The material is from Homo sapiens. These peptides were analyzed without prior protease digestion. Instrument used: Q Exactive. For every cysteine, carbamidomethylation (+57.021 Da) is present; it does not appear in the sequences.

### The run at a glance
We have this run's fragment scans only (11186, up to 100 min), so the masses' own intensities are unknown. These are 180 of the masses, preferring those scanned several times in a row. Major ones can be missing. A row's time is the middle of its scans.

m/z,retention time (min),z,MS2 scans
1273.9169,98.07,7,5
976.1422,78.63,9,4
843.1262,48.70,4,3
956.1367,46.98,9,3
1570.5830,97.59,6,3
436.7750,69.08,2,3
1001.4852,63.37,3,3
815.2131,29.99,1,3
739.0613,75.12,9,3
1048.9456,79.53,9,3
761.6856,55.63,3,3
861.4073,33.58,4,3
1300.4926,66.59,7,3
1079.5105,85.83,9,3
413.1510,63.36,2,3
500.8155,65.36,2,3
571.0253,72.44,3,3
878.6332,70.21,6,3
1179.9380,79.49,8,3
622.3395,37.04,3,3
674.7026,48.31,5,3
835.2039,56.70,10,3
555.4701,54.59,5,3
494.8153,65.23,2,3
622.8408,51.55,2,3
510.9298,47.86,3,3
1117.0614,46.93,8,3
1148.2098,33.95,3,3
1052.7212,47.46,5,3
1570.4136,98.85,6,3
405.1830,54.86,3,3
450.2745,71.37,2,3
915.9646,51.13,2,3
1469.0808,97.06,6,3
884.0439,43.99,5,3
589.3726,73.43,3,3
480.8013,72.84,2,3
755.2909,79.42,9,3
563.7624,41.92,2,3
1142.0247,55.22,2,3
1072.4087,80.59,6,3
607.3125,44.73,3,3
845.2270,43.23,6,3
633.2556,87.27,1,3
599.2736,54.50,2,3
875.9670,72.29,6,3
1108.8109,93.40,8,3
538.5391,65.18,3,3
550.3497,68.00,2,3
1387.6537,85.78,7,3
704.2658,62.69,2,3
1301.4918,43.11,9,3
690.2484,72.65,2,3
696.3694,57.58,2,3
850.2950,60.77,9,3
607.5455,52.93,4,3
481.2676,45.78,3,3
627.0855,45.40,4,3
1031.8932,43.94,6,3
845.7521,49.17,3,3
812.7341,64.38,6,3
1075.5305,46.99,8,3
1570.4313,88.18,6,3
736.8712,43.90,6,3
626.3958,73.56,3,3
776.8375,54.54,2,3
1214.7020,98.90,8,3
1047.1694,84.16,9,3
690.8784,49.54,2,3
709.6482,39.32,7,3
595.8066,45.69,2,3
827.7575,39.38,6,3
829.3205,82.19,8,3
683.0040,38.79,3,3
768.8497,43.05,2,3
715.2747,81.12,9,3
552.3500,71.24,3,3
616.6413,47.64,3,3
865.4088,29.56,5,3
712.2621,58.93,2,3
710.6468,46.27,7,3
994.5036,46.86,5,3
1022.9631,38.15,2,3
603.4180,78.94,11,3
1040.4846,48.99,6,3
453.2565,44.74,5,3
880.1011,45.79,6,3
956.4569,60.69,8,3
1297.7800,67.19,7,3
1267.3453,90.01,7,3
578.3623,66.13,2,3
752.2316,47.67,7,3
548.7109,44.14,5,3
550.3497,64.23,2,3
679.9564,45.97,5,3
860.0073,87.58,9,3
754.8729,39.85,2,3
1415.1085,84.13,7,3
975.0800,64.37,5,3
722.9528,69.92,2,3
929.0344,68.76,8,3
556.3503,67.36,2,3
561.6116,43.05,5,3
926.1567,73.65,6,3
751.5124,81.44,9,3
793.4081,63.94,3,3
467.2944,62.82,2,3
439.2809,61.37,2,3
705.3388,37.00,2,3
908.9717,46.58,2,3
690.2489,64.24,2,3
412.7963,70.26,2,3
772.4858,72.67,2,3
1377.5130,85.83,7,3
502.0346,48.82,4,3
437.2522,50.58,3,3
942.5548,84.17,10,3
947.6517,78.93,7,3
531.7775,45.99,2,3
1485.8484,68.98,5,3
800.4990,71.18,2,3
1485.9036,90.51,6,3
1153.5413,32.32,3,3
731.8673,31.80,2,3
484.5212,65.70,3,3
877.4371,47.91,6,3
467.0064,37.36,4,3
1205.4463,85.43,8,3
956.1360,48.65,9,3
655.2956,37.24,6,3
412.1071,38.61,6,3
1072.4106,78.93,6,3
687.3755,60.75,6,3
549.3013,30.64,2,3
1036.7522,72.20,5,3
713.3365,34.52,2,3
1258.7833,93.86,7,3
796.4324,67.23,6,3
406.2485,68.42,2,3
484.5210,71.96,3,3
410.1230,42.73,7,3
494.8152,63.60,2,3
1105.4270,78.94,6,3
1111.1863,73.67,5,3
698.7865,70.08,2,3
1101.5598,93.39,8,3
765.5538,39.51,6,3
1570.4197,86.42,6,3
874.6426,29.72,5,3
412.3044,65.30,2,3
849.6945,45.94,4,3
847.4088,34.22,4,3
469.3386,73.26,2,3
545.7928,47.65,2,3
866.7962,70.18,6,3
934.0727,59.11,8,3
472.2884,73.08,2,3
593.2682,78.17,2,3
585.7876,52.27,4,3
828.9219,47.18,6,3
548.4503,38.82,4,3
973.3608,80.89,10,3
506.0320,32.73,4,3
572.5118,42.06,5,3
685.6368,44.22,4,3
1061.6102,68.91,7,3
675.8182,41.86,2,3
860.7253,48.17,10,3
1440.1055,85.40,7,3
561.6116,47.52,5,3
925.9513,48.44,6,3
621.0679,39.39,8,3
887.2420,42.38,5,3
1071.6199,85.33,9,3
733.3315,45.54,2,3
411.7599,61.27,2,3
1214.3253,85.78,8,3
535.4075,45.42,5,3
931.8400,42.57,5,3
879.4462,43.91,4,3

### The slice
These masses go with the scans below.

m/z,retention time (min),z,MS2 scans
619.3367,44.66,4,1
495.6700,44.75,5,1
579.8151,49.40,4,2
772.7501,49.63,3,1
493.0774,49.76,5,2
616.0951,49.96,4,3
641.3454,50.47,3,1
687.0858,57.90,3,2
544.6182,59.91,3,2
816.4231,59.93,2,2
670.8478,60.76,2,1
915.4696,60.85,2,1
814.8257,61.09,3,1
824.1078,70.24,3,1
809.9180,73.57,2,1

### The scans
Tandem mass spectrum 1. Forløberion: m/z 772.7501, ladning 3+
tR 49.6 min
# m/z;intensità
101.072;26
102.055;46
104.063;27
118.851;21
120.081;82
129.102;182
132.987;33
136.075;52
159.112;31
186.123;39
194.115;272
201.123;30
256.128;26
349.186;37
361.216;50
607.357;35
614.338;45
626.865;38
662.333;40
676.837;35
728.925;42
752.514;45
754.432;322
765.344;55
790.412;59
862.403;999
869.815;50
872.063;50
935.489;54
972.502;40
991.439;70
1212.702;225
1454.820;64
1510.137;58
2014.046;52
Annotation: 102.055 = Imm-E | 136.075 = Imm-Y | 186.123 = b2 | 256.128 = int(PGT) | 349.186 = b3 | 361.216 = y3 | 754.432 = b7-H2O | 765.344 = y7 | 862.403 = y8 | 991.439 = y9 | 1212.702 = b11 | 1454.820 = b13
Peptide call: GKYVPRAILVDLEPGTMDSVR
Confidence: 90%
Alternative assignments: none in contention

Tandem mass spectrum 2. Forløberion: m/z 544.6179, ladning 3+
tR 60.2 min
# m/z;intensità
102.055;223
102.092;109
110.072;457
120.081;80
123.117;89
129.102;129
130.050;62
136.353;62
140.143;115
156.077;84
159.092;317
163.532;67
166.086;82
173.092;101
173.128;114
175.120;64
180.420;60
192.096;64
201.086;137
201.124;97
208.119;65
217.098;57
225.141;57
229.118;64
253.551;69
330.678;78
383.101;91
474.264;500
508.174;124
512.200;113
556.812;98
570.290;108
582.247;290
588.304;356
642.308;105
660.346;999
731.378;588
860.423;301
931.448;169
Annotation: 102.055 = Imm-E | 159.092 = Imm-W | 173.092 = int(TA) | 173.128 = a2 | 201.086 = int(AE) | 201.124 = b2 | 229.118 = y2-H2O | 330.678 = y5 2+ | 474.264 = y4 | 570.290 = b6-H2O | 588.304 = b6 | 660.346 = y5 | 731.378 = y6 | 860.423 = y7 | 931.448 = y8
Peptide call: LSNTTAIAEAWARLD
Confidence: 99%
Alternative assignments: none in contention

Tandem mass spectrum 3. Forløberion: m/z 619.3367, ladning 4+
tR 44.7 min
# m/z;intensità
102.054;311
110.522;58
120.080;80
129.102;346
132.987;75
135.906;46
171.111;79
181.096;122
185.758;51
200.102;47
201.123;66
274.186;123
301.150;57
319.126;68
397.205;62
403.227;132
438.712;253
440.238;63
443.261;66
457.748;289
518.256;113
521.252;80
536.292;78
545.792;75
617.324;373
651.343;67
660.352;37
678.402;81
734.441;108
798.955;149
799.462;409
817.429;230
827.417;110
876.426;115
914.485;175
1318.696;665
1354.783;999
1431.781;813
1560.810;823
Annotation: 102.054 = Imm-E | 171.111 = int(AV) | 201.123 = int(TV) | 274.186 = y2 | 403.227 = y3 | 440.238 = b12 3+ | 457.748 = y8 2+ | 518.256 = y4 | 536.292 = b5 | 545.792 = b10 2+ | 617.324 = y5 | 651.343 = b12-NH3 2+ | 817.429 = y7 | 914.485 = y8 | 1318.696 = b12 | 1431.781 = b13 | 1560.810 = b14
Peptide call: NGKHVPRAVMIDLEPTVVDEVR
Confidence: 90%
Alternative assignments: none in contention

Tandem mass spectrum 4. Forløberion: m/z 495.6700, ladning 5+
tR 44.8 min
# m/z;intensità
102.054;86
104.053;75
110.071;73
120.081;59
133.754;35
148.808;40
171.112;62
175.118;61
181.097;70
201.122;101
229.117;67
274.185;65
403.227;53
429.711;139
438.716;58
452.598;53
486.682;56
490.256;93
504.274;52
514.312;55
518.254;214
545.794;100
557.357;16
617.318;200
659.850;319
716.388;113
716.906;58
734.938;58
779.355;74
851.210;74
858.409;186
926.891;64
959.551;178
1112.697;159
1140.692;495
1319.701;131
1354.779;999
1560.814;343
Same neutral mass as scan 3, in a different charge state and at about the same time. Recurring here: scan 3's b10 2+, b14, y2, y3, y4 and y5.
Annotation: 102.054 = Imm-E | 104.053 = Imm-M | 110.071 = Imm-H | 175.118 = y1 | 274.185 = y2 | 403.227 = y3 | 518.254 = y4 | 545.794 = b10 2+ | 617.318 = y5 | 659.850 = b12 2+ | 716.388 = y6 | 959.551 = b9 | 1560.814 = b14
Peptide call: NGKHVPRAVMIDLEPTVVDEVR
Confidence: 90%
Alternative assignments: none in contention

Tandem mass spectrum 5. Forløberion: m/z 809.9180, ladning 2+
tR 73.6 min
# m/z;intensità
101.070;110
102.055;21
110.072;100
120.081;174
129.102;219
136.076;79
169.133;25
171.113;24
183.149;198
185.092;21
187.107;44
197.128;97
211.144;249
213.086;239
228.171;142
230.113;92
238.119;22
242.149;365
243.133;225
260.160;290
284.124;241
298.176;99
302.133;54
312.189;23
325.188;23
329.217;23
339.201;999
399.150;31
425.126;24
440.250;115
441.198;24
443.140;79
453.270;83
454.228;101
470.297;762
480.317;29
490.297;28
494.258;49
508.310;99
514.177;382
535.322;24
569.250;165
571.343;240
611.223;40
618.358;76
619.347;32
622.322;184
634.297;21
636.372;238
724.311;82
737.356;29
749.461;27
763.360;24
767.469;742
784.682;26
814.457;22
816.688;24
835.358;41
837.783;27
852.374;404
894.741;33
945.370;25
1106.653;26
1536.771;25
Annotation: 101.070 = Imm-Q | 242.149 = y2-H2O | 243.133 = y2-NH3 | 260.160 = y2 | 284.124 = int(PDA) | 298.176 = int(PVT) | 312.189 = int(TPL) | 325.188 = int(QPV) | 339.201 = int(PLQ) | 399.150 = int(DPDA) | 425.126 = b4-H2O | 440.250 = int(TPLQ) | 443.140 = b4 | 453.270 = y4-NH3 | 470.297 = y4 | 494.258 = int(PDAPL) | 508.310 = int(PVTPL) | 514.177 = b5 | 535.322 = int(PLQPV) | 571.343 = y5 | 611.223 = b6 | 622.322 = int(PDAPLQ) | 636.372 = int(PLQPVT) | 724.311 = b7 | 749.461 = y7-H2O | 767.469 = y7 | 852.374 = b8
Peptide call: DDPDAPLQPVTPLQL
Confidence: 99%
Alternative assignments: none in contention

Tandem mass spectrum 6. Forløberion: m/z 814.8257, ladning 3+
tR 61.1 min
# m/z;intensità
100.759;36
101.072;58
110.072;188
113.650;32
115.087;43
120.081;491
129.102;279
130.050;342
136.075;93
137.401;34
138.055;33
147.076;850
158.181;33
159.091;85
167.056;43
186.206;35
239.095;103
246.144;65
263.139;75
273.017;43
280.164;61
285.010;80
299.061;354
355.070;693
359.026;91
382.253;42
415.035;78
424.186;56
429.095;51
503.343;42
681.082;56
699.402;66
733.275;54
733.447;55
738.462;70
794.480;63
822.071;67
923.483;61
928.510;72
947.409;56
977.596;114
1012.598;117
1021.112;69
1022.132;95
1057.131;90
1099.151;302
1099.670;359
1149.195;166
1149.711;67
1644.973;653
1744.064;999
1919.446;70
Annotation: 101.072 = Imm-Q | 110.072 = Imm-H | 120.081 = Imm-F | 130.050 = y1-NH3 | 147.076 = y1 | 246.144 = y2 | 382.253 = b3 | 699.402 = y7 | 794.480 = b14 2+ | 977.596 = b18 2+ | 1012.598 = b19-NH3 2+ | 1021.112 = b19 2+ | 1099.151 = b21 2+ | 1149.195 = y22-NH3 2+ | 1644.973 = b15 | 1744.064 = b16
Peptide call: KPRLLLFSPSVVHLGVPLSVGVQ
Confidence: 90%
Alternative assignments: none in contention

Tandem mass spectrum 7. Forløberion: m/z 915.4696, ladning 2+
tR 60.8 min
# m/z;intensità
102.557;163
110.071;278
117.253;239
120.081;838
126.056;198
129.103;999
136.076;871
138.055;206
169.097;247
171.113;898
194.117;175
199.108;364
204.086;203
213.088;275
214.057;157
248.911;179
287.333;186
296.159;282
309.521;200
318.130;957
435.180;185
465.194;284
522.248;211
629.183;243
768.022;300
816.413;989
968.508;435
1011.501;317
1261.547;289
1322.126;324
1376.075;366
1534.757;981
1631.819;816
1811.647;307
Annotation: 120.081 = Imm-F | 136.076 = Imm-Y | 169.097 = int(PA) | 171.113 = a2 | 199.108 = b2 | 296.159 = b3 | 318.130 = y3 | 465.194 = y4 | 816.413 = y15 2+ | 1534.757 = y14 | 1631.819 = y15
Peptide call: TPPPPAYESIIKAFPDS
Confidence: 90%
Alternative assignments: none in contention

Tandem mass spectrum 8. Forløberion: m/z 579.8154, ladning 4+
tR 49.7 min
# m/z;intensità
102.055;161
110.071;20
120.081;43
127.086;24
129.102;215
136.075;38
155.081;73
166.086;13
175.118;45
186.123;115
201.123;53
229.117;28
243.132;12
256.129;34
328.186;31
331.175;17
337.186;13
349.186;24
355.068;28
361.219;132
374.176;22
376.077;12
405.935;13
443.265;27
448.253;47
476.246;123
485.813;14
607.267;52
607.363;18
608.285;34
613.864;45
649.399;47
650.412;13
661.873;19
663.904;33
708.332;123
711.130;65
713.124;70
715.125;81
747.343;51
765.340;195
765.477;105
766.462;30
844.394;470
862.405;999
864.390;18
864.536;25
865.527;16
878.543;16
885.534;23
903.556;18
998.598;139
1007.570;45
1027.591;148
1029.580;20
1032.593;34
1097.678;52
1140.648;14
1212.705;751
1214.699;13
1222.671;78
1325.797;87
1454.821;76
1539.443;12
Same neutral mass as scan 1, in a different charge state and at about the same time. Recurring here: scan 1's b2, b3, b11, b13, y3 and y8.
Annotation: 102.055 = Imm-E | 127.086 = int(PG-CO) | 136.075 = Imm-Y | 155.081 = int(PG) | 175.118 = y1 | 186.123 = b2 | 201.123 = int(DL-CO) | 229.117 = int(DL) | 243.132 = int(LE) | 256.129 = int(PGT) | 328.186 = int(LVD) | 331.175 = b3-H2O | 349.186 = b3 | 361.219 = y3 | 374.176 = y7-H2O 2+ | 443.265 = b8 2+ | 448.253 = b4 | 476.246 = y4 | 708.332 = y6 | 747.343 = y7-H2O | 844.394 = y8-H2O | 862.405 = y8 | 885.534 = b8 | 998.598 = b9 | 1097.678 = b10 | 1212.705 = b11 | 1325.797 = b12 | 1454.821 = b13
Peptide call: GKYVPRAILVDLEPGTMDSVR
Confidence: 99%
Alternative assignments: none in contention

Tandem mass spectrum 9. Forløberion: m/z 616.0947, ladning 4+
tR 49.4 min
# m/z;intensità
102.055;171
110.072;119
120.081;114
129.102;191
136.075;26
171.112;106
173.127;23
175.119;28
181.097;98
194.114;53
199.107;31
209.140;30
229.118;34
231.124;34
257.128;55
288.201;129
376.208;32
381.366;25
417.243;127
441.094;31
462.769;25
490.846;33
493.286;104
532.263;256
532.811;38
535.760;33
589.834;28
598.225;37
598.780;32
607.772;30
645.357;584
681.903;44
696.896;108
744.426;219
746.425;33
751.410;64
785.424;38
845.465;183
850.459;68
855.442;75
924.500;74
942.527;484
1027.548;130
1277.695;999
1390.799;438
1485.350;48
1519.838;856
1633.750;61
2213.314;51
Annotation: 102.055 = Imm-E | 110.072 = Imm-H | 120.081 = b3-H2O 2+ | 171.112 = int(AV) | 175.119 = y1 | 181.097 = int(PT-H2O) | 199.107 = int(PT) | 229.118 = int(DL) | 288.201 = y2 | 376.208 = b4-H2O | 417.243 = y3 | 462.769 = y8-H2O 2+ | 493.286 = b5 | 532.263 = y4 | 645.357 = y5 | 744.426 = y6 | 751.410 = b14-H2O 2+ | 845.465 = y7 | 850.459 = b16-H2O 2+ | 924.500 = y8-H2O | 942.527 = y8 | 1277.695 = b12 | 1390.799 = b13 | 1519.838 = b14
Peptide call: AGKHVPRAVFVDLEPTVIDEIR
Confidence: 99%
Alternative assignments: none in contention

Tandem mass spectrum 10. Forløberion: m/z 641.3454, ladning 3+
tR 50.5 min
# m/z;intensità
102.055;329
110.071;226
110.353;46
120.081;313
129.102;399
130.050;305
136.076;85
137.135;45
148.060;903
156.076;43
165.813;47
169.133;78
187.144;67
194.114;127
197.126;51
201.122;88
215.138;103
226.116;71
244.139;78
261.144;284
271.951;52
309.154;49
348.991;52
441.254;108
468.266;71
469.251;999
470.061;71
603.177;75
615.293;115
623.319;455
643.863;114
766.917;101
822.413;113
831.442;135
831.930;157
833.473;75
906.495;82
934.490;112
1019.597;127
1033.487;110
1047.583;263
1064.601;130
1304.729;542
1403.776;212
Annotation: 102.055 = Imm-E | 130.050 = y1-H2O | 148.060 = y1 | 187.144 = int(LT-CO) | 197.126 = int(LT-H2O) | 215.138 = int(LT) | 226.116 = int(PGA) | 244.139 = b2 | 261.144 = y2 | 441.254 = a5 | 469.251 = b5 | 623.319 = b7 | 643.863 = b13-H2O 2+ | 766.917 = b15 2+ | 831.442 = b16 2+ | 1019.597 = a11 | 1047.583 = b11 | 1304.729 = b13 | 1403.776 = b14
Peptide call: RSPGAPGPLTLKEVEELE
Confidence: 99%
Alternative assignments: none in contention

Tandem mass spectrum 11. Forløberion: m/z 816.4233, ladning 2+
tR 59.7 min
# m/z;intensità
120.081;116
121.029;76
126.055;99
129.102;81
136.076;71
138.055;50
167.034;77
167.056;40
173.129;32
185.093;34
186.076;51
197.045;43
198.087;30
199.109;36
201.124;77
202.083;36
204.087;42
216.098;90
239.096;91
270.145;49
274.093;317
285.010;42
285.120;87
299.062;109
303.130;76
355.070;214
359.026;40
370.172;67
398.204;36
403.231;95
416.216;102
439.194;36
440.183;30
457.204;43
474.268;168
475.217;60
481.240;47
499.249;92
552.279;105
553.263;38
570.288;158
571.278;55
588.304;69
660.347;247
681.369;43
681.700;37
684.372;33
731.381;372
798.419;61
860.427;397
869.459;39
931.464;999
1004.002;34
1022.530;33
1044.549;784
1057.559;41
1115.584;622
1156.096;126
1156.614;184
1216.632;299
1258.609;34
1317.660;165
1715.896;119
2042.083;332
The same neutral mass as scan 2, in a different charge state. Shared peaks include that scan's b2, b6, y4, y5, y6, y7 and y8.
Annotation: 173.129 = a2 | 198.087 = int(NT-H2O) | 201.124 = b2 | 202.083 = int(SN) | 216.098 = int(NT) | 285.120 = int(SNT-H2O) | 303.130 = int(SNT) | 398.204 = b4-H2O | 403.231 = y3 | 416.216 = b4 | 474.268 = y4 | 499.249 = b5-H2O | 570.288 = b6-H2O | 571.278 = b6-NH3 | 588.304 = b6 | 660.347 = y5 | 731.381 = y6 | 860.427 = y7 | 931.464 = y8 | 1044.549 = y9 | 1115.584 = y10 | 1216.632 = y11
Peptide call: LSNTTAIAEAWARLD
Confidence: 99%
Alternative assignments: none in contention

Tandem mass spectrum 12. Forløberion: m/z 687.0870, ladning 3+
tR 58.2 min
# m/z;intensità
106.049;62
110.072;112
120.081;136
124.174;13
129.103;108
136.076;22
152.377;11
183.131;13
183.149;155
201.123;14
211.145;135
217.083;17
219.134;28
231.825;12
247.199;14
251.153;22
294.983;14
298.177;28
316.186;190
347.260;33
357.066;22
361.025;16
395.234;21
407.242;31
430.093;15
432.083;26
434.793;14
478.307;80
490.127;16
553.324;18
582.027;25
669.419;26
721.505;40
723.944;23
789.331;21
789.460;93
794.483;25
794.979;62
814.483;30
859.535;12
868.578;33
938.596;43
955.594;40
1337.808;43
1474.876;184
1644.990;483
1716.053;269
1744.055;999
Against scan 6, the neutral mass is about 383.22 Da lighter. Shared peaks include that scan's b14 2+, b15 and b16. Shifted by that mass: scan 6's y7 to 316.186 (y3 here).
Annotation: 106.049 = y1 | 110.072 = Imm-H | 120.081 = Imm-F | 183.149 = int(PL-CO) | 201.123 = y2-H2O | 211.145 = int(PL) | 219.134 = y2 | 298.177 = y3-H2O | 316.186 = y3 | 407.242 = int(VHLG) | 434.793 = b7 2+ | 478.307 = b8 2+ | 669.419 = b12 2+ | 721.505 = b6 | 794.483 = b14 2+ | 814.483 = b15-NH3 2+ | 868.578 = b7 | 938.596 = b8-NH3 | 955.594 = b8 | 1337.808 = b12 | 1474.876 = b13 | 1644.990 = b15 | 1716.053 = a16 | 1744.055 = b16
Peptide call: KPRLLLFSPSVVHLGVPLS
Confidence: 99%
Alternative assignments: none in contention

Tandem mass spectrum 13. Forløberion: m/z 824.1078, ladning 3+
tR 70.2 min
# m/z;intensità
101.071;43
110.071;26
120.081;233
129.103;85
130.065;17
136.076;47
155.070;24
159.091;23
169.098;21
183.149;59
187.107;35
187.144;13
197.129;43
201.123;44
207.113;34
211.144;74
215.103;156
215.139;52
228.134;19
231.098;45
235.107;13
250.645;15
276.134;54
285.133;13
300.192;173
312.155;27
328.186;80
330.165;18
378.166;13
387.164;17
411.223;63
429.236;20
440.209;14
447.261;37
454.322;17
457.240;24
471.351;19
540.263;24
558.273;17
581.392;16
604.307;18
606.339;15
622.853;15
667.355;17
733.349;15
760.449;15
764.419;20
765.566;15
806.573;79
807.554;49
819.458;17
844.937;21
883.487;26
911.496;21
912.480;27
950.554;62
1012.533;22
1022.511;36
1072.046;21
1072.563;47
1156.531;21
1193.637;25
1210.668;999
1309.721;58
Annotation: 101.071 = Imm-Q | 110.071 = Imm-H | 120.081 = Imm-F | 136.076 = Imm-Y | 183.149 = int(PL-CO) | 187.107 = a2 | 187.144 = int(LT-CO) | 197.129 = int(VP) | 211.144 = int(PL) | 215.103 = b2 | 215.139 = int(LT) | 228.134 = int(NL) | 231.098 = int(TE) | 276.134 = int(FQ) | 285.133 = int(HF) | 300.192 = y3 | 312.155 = int(DLT-H2O) | 328.186 = b3 | 330.165 = int(DLT) | 378.166 = int(TEF) | 411.223 = b4-H2O | 429.236 = b4 | 447.261 = y4 | 457.240 = int(QTNL) | 540.263 = b5-H2O | 558.273 = b5 | 764.419 = int(PYPRIH) | 819.458 = y14 2+ | 883.487 = y15 2+ | 950.554 = y8 | 1012.533 = b17 2+ | 1193.637 = y10-NH3 | 1210.668 = y10 | 1309.721 = y11
Peptide call: VDLTEFQTNLVPYPRIHFPLA
Confidence: 99%
Alternative assignments: none in contention

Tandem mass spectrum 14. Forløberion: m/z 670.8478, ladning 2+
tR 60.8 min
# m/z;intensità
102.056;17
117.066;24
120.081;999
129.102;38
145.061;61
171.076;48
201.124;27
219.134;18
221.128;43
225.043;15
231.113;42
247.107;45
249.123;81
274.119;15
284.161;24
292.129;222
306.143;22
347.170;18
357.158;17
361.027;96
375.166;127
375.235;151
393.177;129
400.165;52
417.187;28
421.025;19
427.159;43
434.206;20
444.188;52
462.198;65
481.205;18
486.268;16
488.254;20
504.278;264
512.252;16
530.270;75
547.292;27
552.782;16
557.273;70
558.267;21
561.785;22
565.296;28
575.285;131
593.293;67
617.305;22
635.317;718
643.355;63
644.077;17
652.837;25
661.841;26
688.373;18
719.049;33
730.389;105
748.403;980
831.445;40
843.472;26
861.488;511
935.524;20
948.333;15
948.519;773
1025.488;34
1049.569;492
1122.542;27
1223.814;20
Annotation: 102.056 = Imm-E | 117.066 = a2 | 120.081 = Imm-F | 145.061 = b2 | 201.124 = y2-H2O | 219.134 = y2 | 221.128 = int(FT-CO) | 231.113 = int(FT-H2O) | 249.123 = int(FT) | 274.119 = b3-H2O | 292.129 = b3 | 306.143 = int(GFT) | 375.166 = b4-H2O | 375.235 = y3 | 393.177 = b4 | 462.198 = b5-H2O | 486.268 = y4-H2O | 504.278 = y4 | 552.782 = b10-H2O 2+ | 561.785 = b10 2+ | 565.296 = a6 | 575.285 = b6-H2O | 593.293 = b6 | 617.305 = y5-H2O | 635.317 = y5 | 661.841 = p-H2O 2+ | 688.373 = b7-H2O | 730.389 = y6-H2O | 748.403 = y6 | 843.472 = y7-H2O | 861.488 = y7 | 948.519 = y8 | 1049.569 = y9
Peptide call: SGFTSLLMERLS
Confidence: 99%
Alternative assignments: none in contention

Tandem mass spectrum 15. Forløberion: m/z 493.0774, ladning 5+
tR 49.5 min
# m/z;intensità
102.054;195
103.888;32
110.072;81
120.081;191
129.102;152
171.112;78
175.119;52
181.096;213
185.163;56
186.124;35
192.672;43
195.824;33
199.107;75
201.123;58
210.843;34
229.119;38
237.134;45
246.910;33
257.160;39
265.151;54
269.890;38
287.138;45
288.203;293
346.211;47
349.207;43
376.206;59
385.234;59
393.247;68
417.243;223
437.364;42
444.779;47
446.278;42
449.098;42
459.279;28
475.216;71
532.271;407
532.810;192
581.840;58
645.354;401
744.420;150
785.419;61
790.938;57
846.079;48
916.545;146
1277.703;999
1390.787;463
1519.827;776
The same neutral mass as scan 9, in a different charge state and at about the same time. The peaks in common include scan 9's b13, b14, y1, y2, y3, y4, y5 and y6.
Annotation: 102.054 = Imm-E | 110.072 = Imm-H | 120.081 = b3-H2O 2+ | 171.112 = int(AV) | 175.119 = y1 | 181.096 = int(PT-H2O) | 186.124 = int(GK) | 199.107 = int(PT) | 201.123 = int(TV) | 229.119 = int(DL) | 237.134 = int(HV) | 257.160 = b3 | 288.203 = y2 | 346.211 = int(VFV) | 376.206 = b4-H2O | 417.243 = y3 | 532.271 = y4 | 581.840 = b11 2+ | 645.354 = y5 | 744.420 = y6 | 916.545 = b9 | 1277.703 = b12 | 1390.787 = b13 | 1519.827 = b14
Peptide call: AGKHVPRAVFVDLEPTVIDEIR
Confidence: 99%
Alternative assignments: none in contention

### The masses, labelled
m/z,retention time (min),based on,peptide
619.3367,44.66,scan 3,NGKHVPRAVMIDLEPTVVDEVR
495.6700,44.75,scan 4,NGKHVPRAVMIDLEPTVVDEVR
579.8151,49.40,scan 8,GKYVPRAILVDLEPGTMDSVR
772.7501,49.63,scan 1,GKYVPRAILVDLEPGTMDSVR
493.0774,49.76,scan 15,AGKHVPRAVFVDLEPTVIDEIR
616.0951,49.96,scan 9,AGKHVPRAVFVDLEPTVIDEIR
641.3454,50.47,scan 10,RSPGAPGPLTLKEVEELE
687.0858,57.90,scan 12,KPRLLLFSPSVVHLGVPLS
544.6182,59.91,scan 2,LSNTTAIAEAWARLD
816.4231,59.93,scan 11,LSNTTAIAEAWARLD
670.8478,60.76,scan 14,SGFTSLLMERLS
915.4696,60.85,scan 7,TPPPPAYESIIKAFPDS
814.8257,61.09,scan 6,KPRLLLFSPSVVHLGVPLSVGVQ
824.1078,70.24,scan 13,VDLTEFQTNLVPYPRIHFPLA
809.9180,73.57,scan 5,DDPDAPLQPVTPLQL